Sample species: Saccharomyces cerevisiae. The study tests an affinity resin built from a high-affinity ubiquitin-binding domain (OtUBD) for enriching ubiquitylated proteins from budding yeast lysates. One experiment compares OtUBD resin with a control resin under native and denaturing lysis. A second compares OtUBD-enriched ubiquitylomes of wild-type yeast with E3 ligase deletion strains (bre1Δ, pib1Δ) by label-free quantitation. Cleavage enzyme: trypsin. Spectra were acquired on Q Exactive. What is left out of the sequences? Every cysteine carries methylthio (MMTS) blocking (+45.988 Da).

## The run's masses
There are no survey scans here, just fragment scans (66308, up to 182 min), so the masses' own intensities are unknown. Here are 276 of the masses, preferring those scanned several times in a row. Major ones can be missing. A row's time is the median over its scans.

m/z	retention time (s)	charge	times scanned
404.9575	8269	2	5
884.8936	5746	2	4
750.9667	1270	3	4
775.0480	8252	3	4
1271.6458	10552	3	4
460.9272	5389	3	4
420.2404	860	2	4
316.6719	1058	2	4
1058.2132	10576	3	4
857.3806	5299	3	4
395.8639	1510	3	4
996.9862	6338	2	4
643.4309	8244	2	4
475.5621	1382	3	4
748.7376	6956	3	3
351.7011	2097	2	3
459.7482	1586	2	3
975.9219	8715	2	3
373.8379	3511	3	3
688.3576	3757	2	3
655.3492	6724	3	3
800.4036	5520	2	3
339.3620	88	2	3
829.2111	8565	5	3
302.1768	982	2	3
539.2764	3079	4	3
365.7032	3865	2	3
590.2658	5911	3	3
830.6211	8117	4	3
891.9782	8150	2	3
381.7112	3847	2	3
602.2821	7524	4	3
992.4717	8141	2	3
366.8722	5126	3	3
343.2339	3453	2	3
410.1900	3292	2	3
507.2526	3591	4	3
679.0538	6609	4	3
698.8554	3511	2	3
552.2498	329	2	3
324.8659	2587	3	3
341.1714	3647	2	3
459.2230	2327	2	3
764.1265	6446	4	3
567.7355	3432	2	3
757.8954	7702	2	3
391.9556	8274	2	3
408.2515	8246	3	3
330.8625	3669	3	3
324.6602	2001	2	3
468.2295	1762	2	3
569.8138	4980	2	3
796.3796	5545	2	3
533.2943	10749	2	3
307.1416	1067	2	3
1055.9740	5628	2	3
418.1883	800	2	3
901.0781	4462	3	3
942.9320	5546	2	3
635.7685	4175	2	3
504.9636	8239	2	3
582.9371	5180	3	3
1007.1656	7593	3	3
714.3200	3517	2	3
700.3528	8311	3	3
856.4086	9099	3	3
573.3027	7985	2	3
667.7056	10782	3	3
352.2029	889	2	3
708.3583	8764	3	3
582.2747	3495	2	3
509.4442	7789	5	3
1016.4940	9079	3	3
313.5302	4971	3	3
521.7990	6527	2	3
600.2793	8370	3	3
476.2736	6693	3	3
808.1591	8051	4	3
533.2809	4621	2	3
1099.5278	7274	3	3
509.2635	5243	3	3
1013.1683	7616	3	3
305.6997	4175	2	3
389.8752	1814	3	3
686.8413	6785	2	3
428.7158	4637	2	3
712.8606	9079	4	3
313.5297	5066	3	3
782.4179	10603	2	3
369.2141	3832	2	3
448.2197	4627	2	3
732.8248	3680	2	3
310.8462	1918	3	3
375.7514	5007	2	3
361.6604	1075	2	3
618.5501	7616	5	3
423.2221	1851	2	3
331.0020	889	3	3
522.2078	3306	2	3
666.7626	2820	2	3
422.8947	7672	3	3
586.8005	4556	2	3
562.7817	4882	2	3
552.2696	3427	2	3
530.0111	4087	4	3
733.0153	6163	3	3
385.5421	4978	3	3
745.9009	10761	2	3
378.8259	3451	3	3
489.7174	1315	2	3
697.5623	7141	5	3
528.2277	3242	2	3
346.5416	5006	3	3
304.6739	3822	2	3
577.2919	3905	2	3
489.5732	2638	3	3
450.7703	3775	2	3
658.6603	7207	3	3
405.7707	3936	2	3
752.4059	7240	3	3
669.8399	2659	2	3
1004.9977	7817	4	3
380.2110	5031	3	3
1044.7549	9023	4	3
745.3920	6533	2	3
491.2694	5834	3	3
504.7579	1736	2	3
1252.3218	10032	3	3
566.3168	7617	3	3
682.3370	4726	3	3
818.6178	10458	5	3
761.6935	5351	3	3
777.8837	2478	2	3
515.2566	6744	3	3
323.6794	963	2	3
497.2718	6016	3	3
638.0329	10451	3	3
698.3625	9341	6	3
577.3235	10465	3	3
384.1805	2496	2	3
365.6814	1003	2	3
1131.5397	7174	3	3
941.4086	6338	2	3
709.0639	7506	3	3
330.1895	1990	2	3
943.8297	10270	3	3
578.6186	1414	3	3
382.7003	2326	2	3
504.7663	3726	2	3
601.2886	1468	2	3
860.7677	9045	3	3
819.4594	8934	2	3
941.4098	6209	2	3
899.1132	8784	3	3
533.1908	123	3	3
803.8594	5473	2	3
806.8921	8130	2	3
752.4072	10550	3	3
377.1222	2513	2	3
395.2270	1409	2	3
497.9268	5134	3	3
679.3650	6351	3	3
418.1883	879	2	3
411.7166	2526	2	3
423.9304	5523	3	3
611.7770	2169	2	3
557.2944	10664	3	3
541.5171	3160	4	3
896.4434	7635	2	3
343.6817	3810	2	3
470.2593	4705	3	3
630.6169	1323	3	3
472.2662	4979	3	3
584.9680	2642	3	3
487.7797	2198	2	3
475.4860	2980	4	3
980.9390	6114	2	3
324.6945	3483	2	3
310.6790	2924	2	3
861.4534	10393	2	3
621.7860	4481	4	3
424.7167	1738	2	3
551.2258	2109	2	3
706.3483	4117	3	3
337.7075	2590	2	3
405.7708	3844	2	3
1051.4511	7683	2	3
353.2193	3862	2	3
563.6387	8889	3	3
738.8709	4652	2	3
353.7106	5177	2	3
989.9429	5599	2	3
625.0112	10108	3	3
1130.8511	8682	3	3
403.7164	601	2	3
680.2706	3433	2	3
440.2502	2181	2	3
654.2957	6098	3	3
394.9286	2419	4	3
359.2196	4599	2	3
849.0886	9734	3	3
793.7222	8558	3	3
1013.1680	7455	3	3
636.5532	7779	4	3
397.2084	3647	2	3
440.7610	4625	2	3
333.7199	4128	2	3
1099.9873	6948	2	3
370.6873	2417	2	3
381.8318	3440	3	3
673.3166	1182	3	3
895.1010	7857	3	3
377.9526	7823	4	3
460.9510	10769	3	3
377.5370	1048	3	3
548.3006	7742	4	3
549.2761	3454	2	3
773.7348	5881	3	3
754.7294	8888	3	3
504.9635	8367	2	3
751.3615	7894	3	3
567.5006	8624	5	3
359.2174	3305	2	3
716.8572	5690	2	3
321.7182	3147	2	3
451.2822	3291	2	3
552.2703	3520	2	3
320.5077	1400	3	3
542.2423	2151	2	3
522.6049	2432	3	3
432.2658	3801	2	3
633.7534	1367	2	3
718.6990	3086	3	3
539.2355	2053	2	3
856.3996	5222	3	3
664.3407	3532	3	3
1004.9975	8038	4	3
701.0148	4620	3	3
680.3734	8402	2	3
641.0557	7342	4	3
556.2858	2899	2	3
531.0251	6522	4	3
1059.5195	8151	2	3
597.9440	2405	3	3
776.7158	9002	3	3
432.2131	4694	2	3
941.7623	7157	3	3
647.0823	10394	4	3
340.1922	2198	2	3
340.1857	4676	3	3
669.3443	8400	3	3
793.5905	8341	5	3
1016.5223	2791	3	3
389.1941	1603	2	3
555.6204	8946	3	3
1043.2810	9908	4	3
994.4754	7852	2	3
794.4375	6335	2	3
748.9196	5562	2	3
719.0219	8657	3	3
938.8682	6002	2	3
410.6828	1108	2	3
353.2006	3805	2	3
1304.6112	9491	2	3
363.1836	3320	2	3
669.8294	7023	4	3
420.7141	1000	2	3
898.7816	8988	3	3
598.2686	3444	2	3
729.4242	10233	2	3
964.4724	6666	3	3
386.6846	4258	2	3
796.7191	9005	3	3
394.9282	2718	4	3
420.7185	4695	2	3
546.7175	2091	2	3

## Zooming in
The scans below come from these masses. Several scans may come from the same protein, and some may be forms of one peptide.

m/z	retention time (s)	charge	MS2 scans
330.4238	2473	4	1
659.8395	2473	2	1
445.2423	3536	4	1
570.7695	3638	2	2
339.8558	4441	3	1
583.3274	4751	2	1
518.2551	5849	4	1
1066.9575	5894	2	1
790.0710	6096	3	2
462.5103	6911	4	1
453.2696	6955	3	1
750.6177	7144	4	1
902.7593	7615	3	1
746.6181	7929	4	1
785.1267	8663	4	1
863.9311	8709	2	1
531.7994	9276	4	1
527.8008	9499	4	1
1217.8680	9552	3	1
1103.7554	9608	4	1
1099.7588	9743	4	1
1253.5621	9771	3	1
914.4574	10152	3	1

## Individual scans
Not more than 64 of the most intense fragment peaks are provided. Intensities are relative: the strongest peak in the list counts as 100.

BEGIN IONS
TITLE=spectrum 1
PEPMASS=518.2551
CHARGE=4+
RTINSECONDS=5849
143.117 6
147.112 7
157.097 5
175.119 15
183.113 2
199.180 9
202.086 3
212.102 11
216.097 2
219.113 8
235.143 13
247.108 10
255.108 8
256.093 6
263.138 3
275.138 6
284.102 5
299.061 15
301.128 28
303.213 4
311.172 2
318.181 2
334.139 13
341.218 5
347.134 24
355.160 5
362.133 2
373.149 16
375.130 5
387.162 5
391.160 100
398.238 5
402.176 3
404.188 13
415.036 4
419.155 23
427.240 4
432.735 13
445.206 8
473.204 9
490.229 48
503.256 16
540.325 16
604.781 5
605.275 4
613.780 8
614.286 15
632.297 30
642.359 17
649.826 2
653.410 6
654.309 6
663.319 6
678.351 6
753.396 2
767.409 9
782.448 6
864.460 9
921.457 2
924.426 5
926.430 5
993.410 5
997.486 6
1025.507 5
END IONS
Best hit: YHTFLSEHPNVIEVNDR
Confidence: 0.99
Source protein: ATP-dependent kinase YFH7 (YFH7, P43591)
Fragment assignments: 175.119 [y1] | 301.128 [b2] | 311.172 [int PNV] | 387.162 [y3-NH3] | 402.176 [b3] | 404.188 [y3] | 503.256 [y4] | 604.781 [b10-H2O^2] | 613.780 [b10^2] | 614.286 [y5-H2O] | 632.297 [y5] | 654.309 [b11-H2O^2] | 663.319 [b11^2]

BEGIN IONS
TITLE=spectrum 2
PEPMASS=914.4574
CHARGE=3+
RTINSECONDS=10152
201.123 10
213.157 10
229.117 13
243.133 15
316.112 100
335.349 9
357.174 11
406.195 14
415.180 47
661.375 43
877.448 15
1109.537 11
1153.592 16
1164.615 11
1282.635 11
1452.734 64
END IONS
Best hit: DAEVLEYLQDIGLEYLTDGRPGFK
Confidence: 0.90
Source protein: Nucleosome assembly protein (NAP1, P25293)
Fragment assignments: 201.123 [int EV-CO] | 213.157 [int VL] | 229.117 [int EV] | 243.133 [int LE] | 316.112 [b3] | 357.174 [int LQD] | 406.195 [int LEY] | 415.180 [b4] | 661.375 [y6] | 877.448 [y8] | 1153.592 [y10] | 1282.635 [y11] | 1452.734 [y13]

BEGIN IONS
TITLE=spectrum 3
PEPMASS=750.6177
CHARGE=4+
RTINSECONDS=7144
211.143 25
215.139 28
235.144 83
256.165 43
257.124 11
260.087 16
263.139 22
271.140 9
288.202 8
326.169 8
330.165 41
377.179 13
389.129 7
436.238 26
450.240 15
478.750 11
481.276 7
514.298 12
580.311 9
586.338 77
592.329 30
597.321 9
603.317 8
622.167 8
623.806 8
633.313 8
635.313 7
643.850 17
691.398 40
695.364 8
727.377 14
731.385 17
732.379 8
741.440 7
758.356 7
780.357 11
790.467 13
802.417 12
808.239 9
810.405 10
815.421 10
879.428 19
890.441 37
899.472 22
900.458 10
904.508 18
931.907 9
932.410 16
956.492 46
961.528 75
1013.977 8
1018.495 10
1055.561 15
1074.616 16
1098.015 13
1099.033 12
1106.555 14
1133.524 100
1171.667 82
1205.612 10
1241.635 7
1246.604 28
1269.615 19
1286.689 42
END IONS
Best hit: YVNAATGKPAPMISDDVYNIVM[Oxidation]ENKDK
Confidence: 0.90
Source protein: Ribonucleoside-diphosphate reductase large chain 1 (RNR1, P21524)
Fragment assignments: 235.144 [a2] | 257.124 [int NAA] | 263.139 [b2] | 377.179 [b3] | 478.750 [b10-NH3^2] | 633.313 [y5] | 635.313 [y10^2] | 780.357 [y6] | 815.421 [y7-CH4SO] | 879.428 [y7] | 956.492 [b10-NH3] | 1013.977 [y17^2] | 1098.015 [y19^2] | 1106.555 [y9] | 1205.612 [y10-CH4SO] | 1269.615 [y10]

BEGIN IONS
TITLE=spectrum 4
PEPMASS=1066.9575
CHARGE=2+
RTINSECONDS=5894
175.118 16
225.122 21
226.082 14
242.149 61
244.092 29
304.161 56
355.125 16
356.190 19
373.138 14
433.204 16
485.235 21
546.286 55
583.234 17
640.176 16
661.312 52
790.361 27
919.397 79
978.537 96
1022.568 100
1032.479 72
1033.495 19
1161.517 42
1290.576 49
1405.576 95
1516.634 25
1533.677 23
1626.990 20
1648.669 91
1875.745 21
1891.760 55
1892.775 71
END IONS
Best hit: IQNEDQDEELEEDLEER
Confidence: 0.99
Source protein: Nucleosome assembly protein (NAP1, P25293)
Fragment assignments: 175.118 [y1] | 225.122 [b2-NH3] | 226.082 [int NE-H2O] | 242.149 [b2] | 244.092 [int NE] | 304.161 [y2] | 356.190 [b3] | 433.204 [y3] | 485.235 [b4] | 546.286 [y4] | 583.234 [b5-NH3] | 661.312 [y5] | 790.361 [y6] | 919.397 [y7] | 1032.479 [y8] | 1161.517 [y9] | 1290.576 [y10] | 1405.576 [y11] | 1516.634 [y12-NH3] | 1648.669 [y13] | 1891.760 [y15] | 1892.775 [y15 M+1]

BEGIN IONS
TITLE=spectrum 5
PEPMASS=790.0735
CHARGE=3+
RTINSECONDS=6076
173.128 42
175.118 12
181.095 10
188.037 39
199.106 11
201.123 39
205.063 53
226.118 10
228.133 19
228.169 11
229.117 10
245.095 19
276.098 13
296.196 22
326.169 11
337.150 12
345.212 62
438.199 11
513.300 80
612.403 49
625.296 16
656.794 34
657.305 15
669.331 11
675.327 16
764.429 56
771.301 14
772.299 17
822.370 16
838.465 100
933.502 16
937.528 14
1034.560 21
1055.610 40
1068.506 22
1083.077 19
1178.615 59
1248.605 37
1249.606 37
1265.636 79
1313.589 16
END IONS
Best hit: GM[Oxidation]AELNVQESKVEVPEVPAPTK
Confidence: 0.90
Source protein: Ribonucleoside-diphosphate reductase large chain 1 (RNR1, P21524)
Fragment assignments: 205.063 [b2] | 276.098 [b3] | 326.169 [int EVP] | 345.212 [y3] | 513.300 [y5] | 838.465 [y8] | 937.528 [y9]

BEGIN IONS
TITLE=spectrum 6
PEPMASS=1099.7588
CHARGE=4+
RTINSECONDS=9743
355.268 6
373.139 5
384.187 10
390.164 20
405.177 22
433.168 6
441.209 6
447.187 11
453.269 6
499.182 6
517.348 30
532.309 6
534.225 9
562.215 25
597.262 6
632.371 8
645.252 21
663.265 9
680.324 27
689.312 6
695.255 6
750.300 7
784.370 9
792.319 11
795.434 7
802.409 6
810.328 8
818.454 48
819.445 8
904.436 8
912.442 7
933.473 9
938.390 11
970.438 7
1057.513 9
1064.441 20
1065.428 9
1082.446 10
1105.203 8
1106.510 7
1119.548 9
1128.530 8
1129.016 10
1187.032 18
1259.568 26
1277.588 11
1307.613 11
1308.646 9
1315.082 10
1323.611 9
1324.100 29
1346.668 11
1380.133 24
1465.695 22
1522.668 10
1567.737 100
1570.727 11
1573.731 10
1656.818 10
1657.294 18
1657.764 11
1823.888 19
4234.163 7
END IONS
Best hit: DGPYETFQGSPASQGILQFDMWDQKPYGMWDWDTLRK isolated at M+2
Confidence: 0.90
Alternative assignments: DGPYETFQGSPASQGILQ[Deamidated]FDMWDQKPYGMWDWDTLRK isolated at M+1 (0.05)
Deamidation and a 13C precursor both add about 1 Da.
Source protein: Ribonucleoside-diphosphate reductase large chain 1 (RNR1, P21524)
Fragment assignments for the leading candidate: 384.187 [int PASQ] | 390.164 [int PYE] | 405.177 [a4] | 433.168 [b4] | 441.209 [int PASQG] | 447.187 [int GPYE] | 517.348 [y4] | 562.215 [b5] | 632.371 [y5] | 645.252 [b6-H2O] | 663.265 [b6] | 784.370 [y12^2] | 792.319 [b7-H2O] | 810.328 [b7] | 818.454 [y6] | 912.442 [y14^2] | 933.473 [y7] | 938.390 [b8] | 1064.441 [b10-H2O] | 1065.428 [b10-NH3] | 1082.446 [b10] | 1119.548 [y8] | 1128.530 [y17^2] | 1259.568 [y19^2] | 1307.613 [y10] | 1315.082 [y20-NH3^2] | 1323.611 [y20^2] | 1380.133 [y21^2] | 1522.668 [b15] | 1567.737 [y12] | 1823.888 [y14]

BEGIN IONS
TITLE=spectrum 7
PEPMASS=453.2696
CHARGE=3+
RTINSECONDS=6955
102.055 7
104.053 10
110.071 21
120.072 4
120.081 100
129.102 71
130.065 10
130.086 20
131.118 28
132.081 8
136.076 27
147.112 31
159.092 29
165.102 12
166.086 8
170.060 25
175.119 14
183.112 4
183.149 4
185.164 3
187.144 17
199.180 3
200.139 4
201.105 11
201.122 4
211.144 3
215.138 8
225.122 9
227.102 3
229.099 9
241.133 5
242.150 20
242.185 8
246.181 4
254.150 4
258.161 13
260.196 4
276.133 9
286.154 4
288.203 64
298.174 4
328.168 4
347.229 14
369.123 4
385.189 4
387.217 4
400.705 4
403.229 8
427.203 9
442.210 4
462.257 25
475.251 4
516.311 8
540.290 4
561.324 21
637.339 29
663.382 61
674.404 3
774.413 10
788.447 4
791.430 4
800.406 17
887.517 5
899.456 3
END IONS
Best hit: LKPMVNLVDSLK isolated at M+1
Confidence: 0.99
Source protein: ATP-dependent kinase YFH7 (YFH7, P43591)
Fragment assignments: 104.053 [Imm-M] | 129.102 [y1-H2O] | 130.086 [y1-NH3] | 147.112 [y1] | 242.185 [b2] | 260.196 [y2] | 347.229 [y3] | 462.257 [y4] | 561.324 [y5] | 674.404 [y6] | 788.447 [y7] | 887.517 [y8]

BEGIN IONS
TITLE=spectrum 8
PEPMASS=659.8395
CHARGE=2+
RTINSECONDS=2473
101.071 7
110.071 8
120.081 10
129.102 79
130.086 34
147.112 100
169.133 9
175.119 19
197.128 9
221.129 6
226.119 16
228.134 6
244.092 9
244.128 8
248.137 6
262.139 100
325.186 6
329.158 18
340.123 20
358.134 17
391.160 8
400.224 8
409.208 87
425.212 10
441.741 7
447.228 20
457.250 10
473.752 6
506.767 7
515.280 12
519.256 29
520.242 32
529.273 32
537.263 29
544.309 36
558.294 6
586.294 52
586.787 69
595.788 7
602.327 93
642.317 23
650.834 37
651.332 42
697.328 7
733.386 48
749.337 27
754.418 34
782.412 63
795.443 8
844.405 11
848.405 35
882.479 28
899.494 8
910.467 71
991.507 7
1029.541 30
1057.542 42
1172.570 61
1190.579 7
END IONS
Best hit: DGRKEPVQFDK
Confidence: 0.99
Source protein: Ribonucleoside-diphosphate reductase large chain 1 (RNR1, P21524) (or a close relative)
Fragment assignments: 101.071 [Imm-Q] | 120.081 [Imm-F] | 129.102 [y1-H2O] | 130.086 [y1-NH3] | 147.112 [y1] | 169.133 [int PV-CO] | 197.128 [int PV] | 228.134 [int VQ] | 244.128 [y2-H2O] | 262.139 [y2] | 325.186 [int PVQ] | 329.158 [b3] | 391.160 [int QFD] | 409.208 [y3] | 447.228 [b8-NH3^2] | 457.250 [b4] | 519.256 [y4-H2O] | 520.242 [y4-NH3] | 529.273 [b9^2] | 537.263 [y4] | 586.294 [b5] | 586.787 [b10^2] | 602.327 [y10^2] | 650.834 [p-H2O^2] | 651.332 [p-NH3^2] | 733.386 [y6] | 754.418 [a7] | 782.412 [b7] | 882.479 [a8] | 910.467 [b8] | 1029.541 [a9] | 1057.542 [b9] | 1172.570 [b10]

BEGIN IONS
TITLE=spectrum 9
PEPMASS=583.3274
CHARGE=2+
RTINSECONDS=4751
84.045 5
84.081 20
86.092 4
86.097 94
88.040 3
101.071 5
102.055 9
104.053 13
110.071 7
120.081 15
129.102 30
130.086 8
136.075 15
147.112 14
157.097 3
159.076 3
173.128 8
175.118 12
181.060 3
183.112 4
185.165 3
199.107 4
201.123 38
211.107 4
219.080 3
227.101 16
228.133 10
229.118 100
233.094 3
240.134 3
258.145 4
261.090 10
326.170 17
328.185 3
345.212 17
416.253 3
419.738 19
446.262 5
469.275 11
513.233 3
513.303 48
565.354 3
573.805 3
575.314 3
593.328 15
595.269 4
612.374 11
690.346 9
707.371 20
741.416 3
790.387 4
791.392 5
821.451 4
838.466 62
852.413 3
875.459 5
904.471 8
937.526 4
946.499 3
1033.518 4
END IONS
Compared with scan 5, this peptide measures about 1202.56 Da lighter. Recurring here: that scan's y3, y5, y8 and y9.
Best hit: VEVPEVPAPTK
Confidence: 0.99
Source protein: Ribonucleoside-diphosphate reductase large chain 1 (RNR1, P21524)
Fragment assignments: 84.045 [Imm-E-H2O] | 84.081 [Imm-K-NH3] | 102.055 [Imm-E] | 129.102 [y1-H2O] | 130.086 [y1-NH3] | 147.112 [y1] | 199.107 [int PT] | 201.123 [a2] | 211.107 [b2-H2O] | 227.101 [int PE] | 229.118 [b2] | 326.170 [int EVP] | 328.185 [b3] | 345.212 [y3] | 416.253 [y4] | 419.738 [y8^2] | 469.275 [y9^2] | 513.303 [y5] | 612.374 [y6] | 741.416 [y7] | 821.451 [b8] | 838.466 [y8] | 937.526 [y9]

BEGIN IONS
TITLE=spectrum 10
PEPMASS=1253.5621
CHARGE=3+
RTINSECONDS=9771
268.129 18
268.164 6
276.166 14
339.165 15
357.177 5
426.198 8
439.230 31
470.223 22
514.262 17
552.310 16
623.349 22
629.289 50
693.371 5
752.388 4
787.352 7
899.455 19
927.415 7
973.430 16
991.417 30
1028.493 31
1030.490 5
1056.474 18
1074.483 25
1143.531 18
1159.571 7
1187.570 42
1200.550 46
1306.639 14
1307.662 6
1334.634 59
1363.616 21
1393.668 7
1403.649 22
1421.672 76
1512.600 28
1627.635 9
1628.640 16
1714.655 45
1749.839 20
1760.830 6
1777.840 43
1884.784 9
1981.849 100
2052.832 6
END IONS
Best hit: RVEEN[Deamidated]GTWTLFSPTSAPGLSDCYGDEFEALYTR
Confidence: 0.98
Source protein: Ribonucleoside-diphosphate reductase large chain 1 (RNR1, P21524)
Fragment assignments: 268.164 [int PGL] | 276.166 [y2] | 357.177 [int PTSA] | 439.230 [y3] | 470.223 [int PGLSD] | 514.262 [b4] | 552.310 [y4] | 623.349 [y5] | 629.289 [b5] | 752.388 [y6] | 787.352 [b7] | 899.455 [y7] | 973.430 [b8] | 991.417 [y17^2] | 1028.493 [y8] | 1056.474 [b9-H2O] | 1074.483 [b9] | 1143.531 [y9] | 1159.571 [a10] | 1187.570 [b10] | 1200.550 [y10] | 1306.639 [a11] | 1334.634 [b11] | 1363.616 [y11] | 1393.668 [a12] | 1403.649 [b12-H2O] | 1421.672 [b12] | 1512.600 [y12] | 1627.635 [y13] | 1628.640 [y13 M+1] | 1714.655 [y14] | 1749.839 [a16] | 1760.830 [b16-NH3] | 1777.840 [b16] | 1884.784 [y16] | 1981.849 [y17] | 2052.832 [y18]

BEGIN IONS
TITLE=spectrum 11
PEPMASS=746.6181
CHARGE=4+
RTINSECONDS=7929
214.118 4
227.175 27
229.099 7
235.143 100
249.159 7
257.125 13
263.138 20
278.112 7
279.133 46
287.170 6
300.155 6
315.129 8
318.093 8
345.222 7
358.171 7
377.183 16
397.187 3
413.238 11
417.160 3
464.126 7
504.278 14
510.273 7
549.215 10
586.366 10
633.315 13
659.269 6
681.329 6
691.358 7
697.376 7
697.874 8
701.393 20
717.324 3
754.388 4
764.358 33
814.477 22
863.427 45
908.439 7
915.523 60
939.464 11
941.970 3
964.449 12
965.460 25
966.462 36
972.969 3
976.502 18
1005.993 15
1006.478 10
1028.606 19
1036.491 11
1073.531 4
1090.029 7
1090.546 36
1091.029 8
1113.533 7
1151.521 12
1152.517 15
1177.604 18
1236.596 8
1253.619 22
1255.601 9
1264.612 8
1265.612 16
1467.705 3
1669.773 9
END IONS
Against scan 3, this peptide measures about 16.00 Da lighter. Recurring here: that scan's b2, b3 and y5. Moved by the same mass, divided by the ion's charge: that scan's y6 to 764.358, y7 to 863.427, y9 to 1090.546, y10 to 1253.619, y17^2 to 1005.993.
Best hit: YVNAATGKPAPMISDDVYNIVMENKDK
Confidence: 0.99
Source protein: Ribonucleoside-diphosphate reductase large chain 1 (RNR1, P21524)
Fragment assignments: 235.143 [a2] | 257.125 [int NAA] | 263.138 [b2] | 287.170 [int TGK] | 318.093 [int SDD] | 358.171 [int NKD] | 377.183 [b3] | 397.187 [int PAPM] | 417.160 [int SDDV] | 504.278 [y4] | 510.273 [int PAPMI] | 633.315 [y5] | 659.269 [int PMISDD] | 764.358 [y6] | 863.427 [y7] | 976.502 [y8] | 1005.993 [y17^2] | 1073.531 [y9-NH3] | 1090.029 [y19^2] | 1090.546 [y9] | 1236.596 [y10-NH3] | 1253.619 [y10] | 1467.705 [y12] | 1669.773 [y14]

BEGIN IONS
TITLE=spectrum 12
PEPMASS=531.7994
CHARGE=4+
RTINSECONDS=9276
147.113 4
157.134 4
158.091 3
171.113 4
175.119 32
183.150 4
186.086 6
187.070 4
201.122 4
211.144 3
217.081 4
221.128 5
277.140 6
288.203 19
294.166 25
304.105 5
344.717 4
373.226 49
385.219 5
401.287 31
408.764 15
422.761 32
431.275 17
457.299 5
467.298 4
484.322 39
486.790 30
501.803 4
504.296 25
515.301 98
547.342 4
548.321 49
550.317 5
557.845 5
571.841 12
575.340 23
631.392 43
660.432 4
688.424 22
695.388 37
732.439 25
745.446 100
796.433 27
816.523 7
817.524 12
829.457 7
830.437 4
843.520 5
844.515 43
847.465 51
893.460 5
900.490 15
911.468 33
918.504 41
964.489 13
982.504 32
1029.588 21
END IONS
Best hit: HRPIALGVQGLADTFM[Oxidation]LLR
Confidence: 0.99
Source protein: Ribonucleoside-diphosphate reductase large chain 1 (RNR1, P21524)
Fragment assignments: 158.091 [y1-NH3] | 171.113 [int LG] | 175.119 [y1] | 183.150 [int PI-CO] | 186.086 [int QG] | 187.070 [int AD] | 211.144 [int PI] | 217.081 [int DT] | 277.140 [b2-NH3] | 288.203 [y2] | 294.166 [b2] | 344.717 [b6^2] | 373.226 [b7^2] | 401.287 [y3] | 422.761 [b8^2] | 484.322 [y4-CH4SO] | 486.790 [b9^2] | 504.296 [b4] | 515.301 [b10^2] | 547.342 [a5] | 548.321 [y4] | 571.841 [b11^2] | 575.340 [b5] | 631.392 [y5-CH4SO] | 660.432 [a6] | 688.424 [b6] | 695.388 [y5] | 732.439 [y6-CH4SO] | 745.446 [b7] | 796.433 [y6] | 816.523 [a8] | 844.515 [b8] | 847.465 [y7-CH4SO] | 893.460 [y7-H2O] | 911.468 [y7] | 918.504 [y8-CH4SO] | 964.489 [y8-H2O] | 982.504 [y8] | 1029.588 [b10]

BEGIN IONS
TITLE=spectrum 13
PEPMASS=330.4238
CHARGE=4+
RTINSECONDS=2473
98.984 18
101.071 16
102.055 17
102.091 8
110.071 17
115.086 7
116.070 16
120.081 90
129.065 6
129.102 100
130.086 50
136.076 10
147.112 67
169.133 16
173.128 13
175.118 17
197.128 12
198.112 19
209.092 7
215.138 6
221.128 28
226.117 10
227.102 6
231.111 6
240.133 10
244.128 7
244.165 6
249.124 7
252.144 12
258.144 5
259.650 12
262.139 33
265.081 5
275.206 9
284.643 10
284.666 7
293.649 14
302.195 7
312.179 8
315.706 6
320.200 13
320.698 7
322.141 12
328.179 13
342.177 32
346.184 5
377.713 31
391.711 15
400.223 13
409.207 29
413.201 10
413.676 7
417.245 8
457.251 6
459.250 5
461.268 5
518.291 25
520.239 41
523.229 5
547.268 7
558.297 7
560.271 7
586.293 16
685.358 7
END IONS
Same neutral mass as scan 8, at another charge and at about the same time. The peaks in common include that scan's b4, b5, y1, y2 and y3.
Best hit: DGRKEPVQFDK
Confidence: 0.99
Source protein: Ribonucleoside-diphosphate reductase large chain 1 (RNR1, P21524) (or a close relative)
Fragment assignments: 101.071 [Imm-Q] | 102.055 [Imm-E] | 120.081 [Imm-F] | 129.102 [y1-H2O] | 130.086 [y1-NH3] | 147.112 [y1] | 244.128 [y2-H2O] | 262.139 [y2] | 284.643 [b5-H2O^2] | 293.649 [b5^2] | 342.177 [b6^2] | 391.711 [b7^2] | 409.207 [y3] | 457.251 [b4] | 520.239 [y4-NH3] | 558.297 [a5] | 586.293 [b5]

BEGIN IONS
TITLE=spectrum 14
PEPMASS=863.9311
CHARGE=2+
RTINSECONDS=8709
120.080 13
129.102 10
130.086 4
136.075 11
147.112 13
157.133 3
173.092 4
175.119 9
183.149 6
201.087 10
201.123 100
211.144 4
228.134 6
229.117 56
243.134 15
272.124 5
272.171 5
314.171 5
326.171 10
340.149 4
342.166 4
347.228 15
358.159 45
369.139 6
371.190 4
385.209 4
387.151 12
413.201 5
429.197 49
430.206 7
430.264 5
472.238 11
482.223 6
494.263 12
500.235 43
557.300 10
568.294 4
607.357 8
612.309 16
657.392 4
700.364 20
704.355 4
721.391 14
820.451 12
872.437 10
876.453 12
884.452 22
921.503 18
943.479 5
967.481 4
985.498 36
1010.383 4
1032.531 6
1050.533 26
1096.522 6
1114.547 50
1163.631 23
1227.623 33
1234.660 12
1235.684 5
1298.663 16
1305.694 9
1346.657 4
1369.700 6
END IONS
Best hit: DIEAALETYNLM[Oxidation]SLK
Confidence: 0.99
Source protein: Ribonucleoside-diphosphate reductase large chain 1 (RNR1, P21524)
Fragment assignments: 129.102 [y1-H2O] | 130.086 [y1-NH3] | 136.075 [Imm-Y] | 147.112 [y1] | 173.092 [int EA-CO] | 201.087 [int EA] | 201.123 [a2] | 228.134 [int NL] | 229.117 [b2] | 243.134 [int IE] | 272.124 [int EAA] | 314.171 [int IEA] | 340.149 [b3-H2O] | 347.228 [y3] | 358.159 [b3] | 385.209 [int IEAA] | 429.197 [b4] | 430.264 [y4-CH4SO] | 472.238 [a5] | 482.223 [b5-H2O] | 494.263 [y4] | 500.235 [b5] | 657.392 [y6-CH4SO] | 721.391 [y6] | 820.451 [y7-CH4SO] | 884.452 [y7] | 921.503 [y8-CH4SO] | 967.481 [y8-H2O] | 985.498 [y8] | 1096.522 [y9-H2O] | 1114.547 [y9] | 1163.631 [y10-CH4SO] | 1227.623 [y10] | 1234.660 [y11-CH4SO] | 1298.663 [y11] | 1305.694 [y12-CH4SO] | 1369.700 [y12]

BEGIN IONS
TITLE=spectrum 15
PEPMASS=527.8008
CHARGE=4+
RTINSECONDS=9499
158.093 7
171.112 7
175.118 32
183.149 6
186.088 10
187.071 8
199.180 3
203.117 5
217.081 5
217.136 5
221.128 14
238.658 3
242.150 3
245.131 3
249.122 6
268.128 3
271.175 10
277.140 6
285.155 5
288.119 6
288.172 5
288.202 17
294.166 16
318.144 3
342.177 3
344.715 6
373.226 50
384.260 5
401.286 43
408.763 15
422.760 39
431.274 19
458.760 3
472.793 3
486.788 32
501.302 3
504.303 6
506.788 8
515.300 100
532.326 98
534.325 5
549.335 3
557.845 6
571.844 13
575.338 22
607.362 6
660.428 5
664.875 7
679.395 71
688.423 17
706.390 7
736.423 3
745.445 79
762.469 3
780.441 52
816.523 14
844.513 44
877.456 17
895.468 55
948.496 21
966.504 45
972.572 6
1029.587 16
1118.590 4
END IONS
Compared with scan 12, this peptide measures about 15.99 Da lighter. Shared peaks include that scan's b8^2, b9^2, b10, b10^2, b11^2, y1, y2 and y3. Moved by the same mass: that scan's y4 to 532.326, y5 to 679.395, y6 to 780.441, y7 to 895.468, y8 to 966.504.
Best hit: HRPIALGVQGLADTFMLLR
Confidence: 0.99
Source protein: Ribonucleoside-diphosphate reductase large chain 1 (RNR1, P21524)
Fragment assignments: 158.093 [y1-NH3] | 171.112 [int LG] | 175.118 [y1] | 186.088 [int QG] | 187.071 [int AD] | 217.081 [int DT] | 217.136 [int ML-CO] | 221.128 [int TF-CO] | 242.150 [int ALG] | 245.131 [int ML] | 249.122 [int TF] | 271.175 [y2-NH3] | 277.140 [b2-NH3] | 285.155 [int GVQ] | 288.119 [int ADT] | 288.172 [b5^2] | 288.202 [y2] | 294.166 [b2] | 342.177 [int GVQG] | 344.715 [b6^2] | 373.226 [b7^2] | 384.260 [y3-NH3] | 401.286 [y3] | 422.760 [b8^2] | 486.788 [b9^2] | 504.303 [b4] | 506.788 [b10-NH3^2] | 515.300 [b10^2] | 532.326 [y4] | 571.844 [b11^2] | 575.338 [b5] | 607.362 [b12^2] | 660.428 [a6] | 664.875 [b13^2] | 679.395 [y5] | 688.423 [b6] | 706.390 [b14-H2O^2] | 745.445 [b7] | 780.441 [y6] | 816.523 [a8] | 844.513 [b8] | 877.456 [y7-H2O] | 895.468 [y7] | 948.496 [y8-H2O] | 966.504 [y8] | 972.572 [b9] | 1029.587 [b10] | 1118.590 [y10-H2O]

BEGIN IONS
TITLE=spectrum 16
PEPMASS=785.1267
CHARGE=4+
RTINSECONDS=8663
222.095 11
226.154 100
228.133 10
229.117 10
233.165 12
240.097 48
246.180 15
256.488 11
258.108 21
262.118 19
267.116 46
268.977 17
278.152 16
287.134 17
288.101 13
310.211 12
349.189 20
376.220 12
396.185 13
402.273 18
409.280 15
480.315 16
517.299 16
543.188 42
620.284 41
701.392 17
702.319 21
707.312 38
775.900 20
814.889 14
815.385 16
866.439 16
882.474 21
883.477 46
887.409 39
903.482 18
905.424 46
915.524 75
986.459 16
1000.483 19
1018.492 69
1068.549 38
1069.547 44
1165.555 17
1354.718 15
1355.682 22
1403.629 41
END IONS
Best hit: YFTHASPTLFNAGTPKPQM[Oxidation]SSCFLVAMK isolated at M+1
Confidence: 0.90
Source protein: Ribonucleoside-diphosphate reductase large chain 1 (RNR1, P21524)
Fragment assignments: 278.152 [y2] | 349.189 [y3] | 620.284 [b5] | 702.319 [y12^2] | 707.312 [b6] | 814.889 [y14^2] | 815.385 [y14^2 M+1] | 887.409 [b8-H2O] | 905.424 [b8] | 986.459 [y18^2] | 1000.483 [b9-H2O] | 1018.492 [b9] | 1165.555 [b10] | 1403.629 [y12]

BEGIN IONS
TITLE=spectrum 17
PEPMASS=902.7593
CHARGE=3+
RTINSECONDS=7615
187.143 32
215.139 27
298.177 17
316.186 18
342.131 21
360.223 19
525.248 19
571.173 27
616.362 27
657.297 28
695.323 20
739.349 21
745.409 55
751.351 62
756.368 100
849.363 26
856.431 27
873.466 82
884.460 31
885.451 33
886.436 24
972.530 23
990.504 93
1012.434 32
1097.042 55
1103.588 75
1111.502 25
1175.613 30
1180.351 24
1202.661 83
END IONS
Best hit: KDENQFSYVDSSMTTVQENELLK isolated at M+1
Confidence: 0.90
Source protein: A1 cistron-splicing factor AAR2 (AAR2, P32357)
Fragment assignments: 187.143 [y3^2] | 616.362 [y5] | 745.409 [y6] | 849.363 [b7] | 856.431 [y7-NH3] | 873.466 [y7] | 972.530 [y8] | 1012.434 [b8] | 1111.502 [b9]

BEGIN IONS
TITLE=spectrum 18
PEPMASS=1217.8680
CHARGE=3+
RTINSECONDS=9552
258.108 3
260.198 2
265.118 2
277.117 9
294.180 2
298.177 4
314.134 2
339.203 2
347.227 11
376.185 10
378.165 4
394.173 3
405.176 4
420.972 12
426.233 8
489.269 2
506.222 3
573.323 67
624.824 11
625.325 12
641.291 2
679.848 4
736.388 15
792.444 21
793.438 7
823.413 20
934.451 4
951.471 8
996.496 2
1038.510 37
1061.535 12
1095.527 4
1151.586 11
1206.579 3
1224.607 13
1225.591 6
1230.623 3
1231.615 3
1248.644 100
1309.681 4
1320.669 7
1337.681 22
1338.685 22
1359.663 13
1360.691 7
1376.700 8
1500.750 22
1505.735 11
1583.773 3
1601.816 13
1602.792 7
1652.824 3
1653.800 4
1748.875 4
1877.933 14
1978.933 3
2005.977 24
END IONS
Best hit: unidentified

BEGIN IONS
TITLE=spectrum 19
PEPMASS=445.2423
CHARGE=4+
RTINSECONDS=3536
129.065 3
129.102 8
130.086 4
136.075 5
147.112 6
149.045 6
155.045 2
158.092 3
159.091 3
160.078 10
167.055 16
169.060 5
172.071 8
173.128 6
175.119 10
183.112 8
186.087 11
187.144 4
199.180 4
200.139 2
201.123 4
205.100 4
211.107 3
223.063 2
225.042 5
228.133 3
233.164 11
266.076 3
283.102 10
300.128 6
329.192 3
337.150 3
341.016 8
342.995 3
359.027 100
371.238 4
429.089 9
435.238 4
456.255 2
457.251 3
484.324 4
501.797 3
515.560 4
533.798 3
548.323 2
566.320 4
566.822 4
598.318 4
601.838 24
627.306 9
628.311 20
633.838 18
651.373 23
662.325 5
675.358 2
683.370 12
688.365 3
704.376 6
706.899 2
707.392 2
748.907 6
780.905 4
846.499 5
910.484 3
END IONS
Best hit: INGQVAERPQHLIM[Oxidation]R
Confidence: 0.90
Source protein: Ribonucleoside-diphosphate reductase large chain 1 (RNR1, P21524)
Fragment assignments: 158.092 [y1-NH3] | 175.119 [y1] | 200.139 [a2] | 211.107 [b2-NH3] | 228.133 [b2] | 371.238 [y3-CH4SO] | 435.238 [y3] | 484.324 [y4-CH4SO] | 501.797 [y8-CH4SO^2] | 533.798 [y8^2] | 548.323 [y4] | 566.320 [y9-CH4SO^2] | 566.822 [y9-CH4SO^2 M+1] | 598.318 [y9^2] | 601.838 [y10-CH4SO^2] | 633.838 [y10^2] | 651.373 [y11-CH4SO^2] | 683.370 [y11^2] | 910.484 [y7]

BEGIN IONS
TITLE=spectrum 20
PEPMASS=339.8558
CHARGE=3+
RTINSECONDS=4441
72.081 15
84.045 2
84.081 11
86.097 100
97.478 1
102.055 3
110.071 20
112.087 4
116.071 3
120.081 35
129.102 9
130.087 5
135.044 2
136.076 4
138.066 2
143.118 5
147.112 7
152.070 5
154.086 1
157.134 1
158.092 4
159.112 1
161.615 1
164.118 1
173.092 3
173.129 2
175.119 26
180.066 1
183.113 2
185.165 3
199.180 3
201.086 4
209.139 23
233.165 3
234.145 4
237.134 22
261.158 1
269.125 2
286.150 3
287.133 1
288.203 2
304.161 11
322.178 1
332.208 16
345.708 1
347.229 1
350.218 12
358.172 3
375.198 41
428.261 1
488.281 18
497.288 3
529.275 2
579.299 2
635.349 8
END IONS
Best hit: KQSWLNNK
Confidence: 0.90
Source protein: Polyphosphoinositide phosphatase (FIG4, P42837)
Fragment assignments: 84.045 [Imm-Q-NH3] | 84.081 [Imm-K-NH3] | 86.097 [Imm-L/I] | 120.081 [b2-H2O^2] | 129.102 [y1-H2O] | 130.087 [y1-NH3] | 147.112 [y1] | 261.158 [y2] | 322.178 [b5^2] | 358.172 [y3-NH3] | 375.198 [y3] | 488.281 [y4]

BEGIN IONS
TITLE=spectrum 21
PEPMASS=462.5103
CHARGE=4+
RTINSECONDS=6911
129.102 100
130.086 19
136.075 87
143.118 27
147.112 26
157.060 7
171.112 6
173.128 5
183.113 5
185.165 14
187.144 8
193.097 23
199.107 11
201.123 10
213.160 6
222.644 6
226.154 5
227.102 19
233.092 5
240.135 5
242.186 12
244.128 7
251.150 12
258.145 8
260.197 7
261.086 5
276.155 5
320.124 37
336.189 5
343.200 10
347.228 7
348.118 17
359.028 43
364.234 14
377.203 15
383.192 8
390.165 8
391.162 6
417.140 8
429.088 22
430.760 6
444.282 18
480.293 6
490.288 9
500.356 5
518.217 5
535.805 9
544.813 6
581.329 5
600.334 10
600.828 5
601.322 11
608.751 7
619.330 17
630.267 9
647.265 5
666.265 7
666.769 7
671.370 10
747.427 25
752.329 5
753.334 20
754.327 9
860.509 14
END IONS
Best hit: LKPEYQEVIKEITEK
Confidence: 0.99
Source protein: Squalene synthase ERG9 (ERG9, P29704)
Fragment assignments: 129.102 [y1-H2O] | 130.086 [y1-NH3] | 136.075 [Imm-Y] | 147.112 [y1] | 242.186 [b2] | 258.145 [y2-H2O] | 276.155 [y2] | 377.203 [y3] | 390.165 [int PEY] | 430.760 [y7^2] | 480.293 [y8^2] | 490.288 [y4] | 535.805 [y9-H2O^2] | 544.813 [y9^2] | 600.334 [y10-NH3^2] | 601.322 [y5-H2O] | 619.330 [y5] | 647.265 [int PEYQE] | 747.427 [y6] | 860.509 [y7]

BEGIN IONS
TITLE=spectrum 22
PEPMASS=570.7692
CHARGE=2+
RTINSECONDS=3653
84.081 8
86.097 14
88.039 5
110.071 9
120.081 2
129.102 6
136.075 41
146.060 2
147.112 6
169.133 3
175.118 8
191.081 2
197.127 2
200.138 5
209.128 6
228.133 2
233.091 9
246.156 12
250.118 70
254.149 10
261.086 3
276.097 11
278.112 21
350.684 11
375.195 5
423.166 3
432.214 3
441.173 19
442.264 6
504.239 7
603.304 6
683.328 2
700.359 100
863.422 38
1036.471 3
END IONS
Best hit: NYYPVEEAR
Confidence: 0.99
Source protein: Ribonucleoside-diphosphate reductase large chain 1 (RNR1, P21524)
Fragment assignments: 136.075 [Imm-Y] | 169.133 [int PV-CO] | 175.118 [y1] | 197.127 [int PV] | 246.156 [y2] | 250.118 [a2] | 261.086 [b2-NH3] | 278.112 [b2] | 350.684 [y6^2] | 375.195 [y3] | 423.166 [b3-H2O] | 432.214 [y7^2] | 441.173 [b3] | 504.239 [y4] | 603.304 [y5] | 683.328 [y6-NH3] | 700.359 [y6] | 863.422 [y7]

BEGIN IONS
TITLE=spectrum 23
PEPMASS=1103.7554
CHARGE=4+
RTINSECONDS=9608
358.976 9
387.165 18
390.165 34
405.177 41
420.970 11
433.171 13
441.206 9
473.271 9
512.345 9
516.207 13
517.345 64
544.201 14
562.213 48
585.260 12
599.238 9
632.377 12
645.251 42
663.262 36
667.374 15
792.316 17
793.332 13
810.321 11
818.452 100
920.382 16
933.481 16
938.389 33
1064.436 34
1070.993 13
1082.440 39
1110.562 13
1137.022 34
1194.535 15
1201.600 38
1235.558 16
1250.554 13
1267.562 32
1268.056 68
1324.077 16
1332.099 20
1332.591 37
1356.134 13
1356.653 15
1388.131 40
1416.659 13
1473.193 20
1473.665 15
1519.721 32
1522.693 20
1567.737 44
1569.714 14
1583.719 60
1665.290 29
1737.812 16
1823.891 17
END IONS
Best hit: DGPYETFQGSPASQGILQFDMWDQKPYGM[Oxidation]WDWDTLRK isolated at M+2
Confidence: 0.45
Alternative assignments: DGPYETFQGSPASQGILQFDM[Oxidation]WDQKPYGMWDWDTLRK isolated at M+2 (0.25); DGPYETFQGSPASQGILQFDMW[Oxidation]DQKPYGMWDWDTLRK isolated at M+2 (0.15); something else (0.15)
Too few site-determining ions to place the modification firmly.
Source protein: Ribonucleoside-diphosphate reductase large chain 1 (RNR1, P21524)
Fragment assignments for the leading candidate: 390.165 [int PYE] | 405.177 [a4] | 433.171 [b4] | 441.206 [int PASQG] | 517.345 [y4] | 544.201 [b5-H2O] | 562.213 [b5] | 632.377 [y5] | 645.251 [b6-H2O] | 663.262 [b6] | 792.316 [b7-H2O] | 810.321 [b7] | 818.452 [y6] | 920.382 [b8-H2O] | 933.481 [y7] | 938.389 [b8] | 1064.436 [b10-H2O] | 1070.993 [y16^2] | 1082.440 [b10] | 1235.558 [y19-CH4SO^2] | 1267.562 [y19^2] | 1268.056 [y19^2 M+1] | 1356.134 [y21-CH4SO^2] | 1388.131 [y21^2] | 1473.193 [y23^2] | 1519.721 [y12-CH4SO] | 1583.719 [y12]

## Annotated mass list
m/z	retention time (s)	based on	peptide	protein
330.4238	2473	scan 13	DGRKEPVQFDK	RNR1 (or a close relative)
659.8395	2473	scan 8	DGRKEPVQFDK	RNR1 (or a close relative)
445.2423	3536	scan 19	INGQVAERPQHLIM[Oxidation]R	RNR1
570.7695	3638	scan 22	NYYPVEEAR	RNR1
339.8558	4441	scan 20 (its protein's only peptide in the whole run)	KQSWLNNK	FIG4 (rests on one peptide)
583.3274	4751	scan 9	VEVPEVPAPTK	RNR1
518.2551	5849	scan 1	YHTFLSEHPNVIEVNDR	YFH7
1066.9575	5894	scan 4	IQNEDQDEELEEDLEER	NAP1
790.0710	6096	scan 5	GM[Oxidation]AELNVQESKVEVPEVPAPTK	RNR1
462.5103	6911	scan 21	LKPEYQEVIKEITEK	ERG9
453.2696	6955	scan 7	LKPMVNLVDSLK isolated at M+1	YFH7
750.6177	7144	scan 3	YVNAATGKPAPMISDDVYNIVM[Oxidation]ENKDK	RNR1
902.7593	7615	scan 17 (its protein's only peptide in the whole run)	KDENQFSYVDSSMTTVQENELLK isolated at M+1	AAR2 (rests on one peptide)
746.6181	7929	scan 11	YVNAATGKPAPMISDDVYNIVMENKDK	RNR1
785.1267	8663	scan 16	YFTHASPTLFNAGTPKPQM[Oxidation]SSCFLVAMK isolated at M+1	RNR1
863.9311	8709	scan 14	DIEAALETYNLM[Oxidation]SLK	RNR1
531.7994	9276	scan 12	HRPIALGVQGLADTFM[Oxidation]LLR	RNR1
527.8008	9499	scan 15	HRPIALGVQGLADTFMLLR	RNR1
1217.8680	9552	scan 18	unlabelled	-
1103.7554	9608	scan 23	DGPYETFQGSPASQGILQFDMWDQKPYGM[Oxidation]WDWDTLRK isolated at M+2 (site uncertain)	RNR1
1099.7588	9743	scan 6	DGPYETFQGSPASQGILQFDMWDQKPYGMWDWDTLRK isolated at M+2	RNR1
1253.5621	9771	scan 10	RVEEN[Deamidated]GTWTLFSPTSAPGLSDCYGDEFEALYTR	RNR1
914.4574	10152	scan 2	DAEVLEYLQDIGLEYLTDGRPGFK	NAP1

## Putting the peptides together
- Scans 1 and 7: 2 peptides of ATP-dependent kinase YFH7 (YFH7, P43591). These scans cover residues 52-80 of its 353 residues.
- Scans 2 and 4: 2 peptides of Nucleosome assembly protein (NAP1, P25293). These scans cover residues 207-230 and 321-337 of its 417 residues.
- Scans 3, 5, 6, 8, 9, 10, 11, 12, 13, 14, 15, 16, 19, 22 and 23: 11 peptides of Ribonucleoside-diphosphate reductase large chain 1 (RNR1, P21524). These scans cover residues 7-17, 104-130, 159-173, 182-224, 341-373, 488-496, 502-520, 554-590 and 828-849 of its 888 residues. 1 of the peptides could also come from a close relative.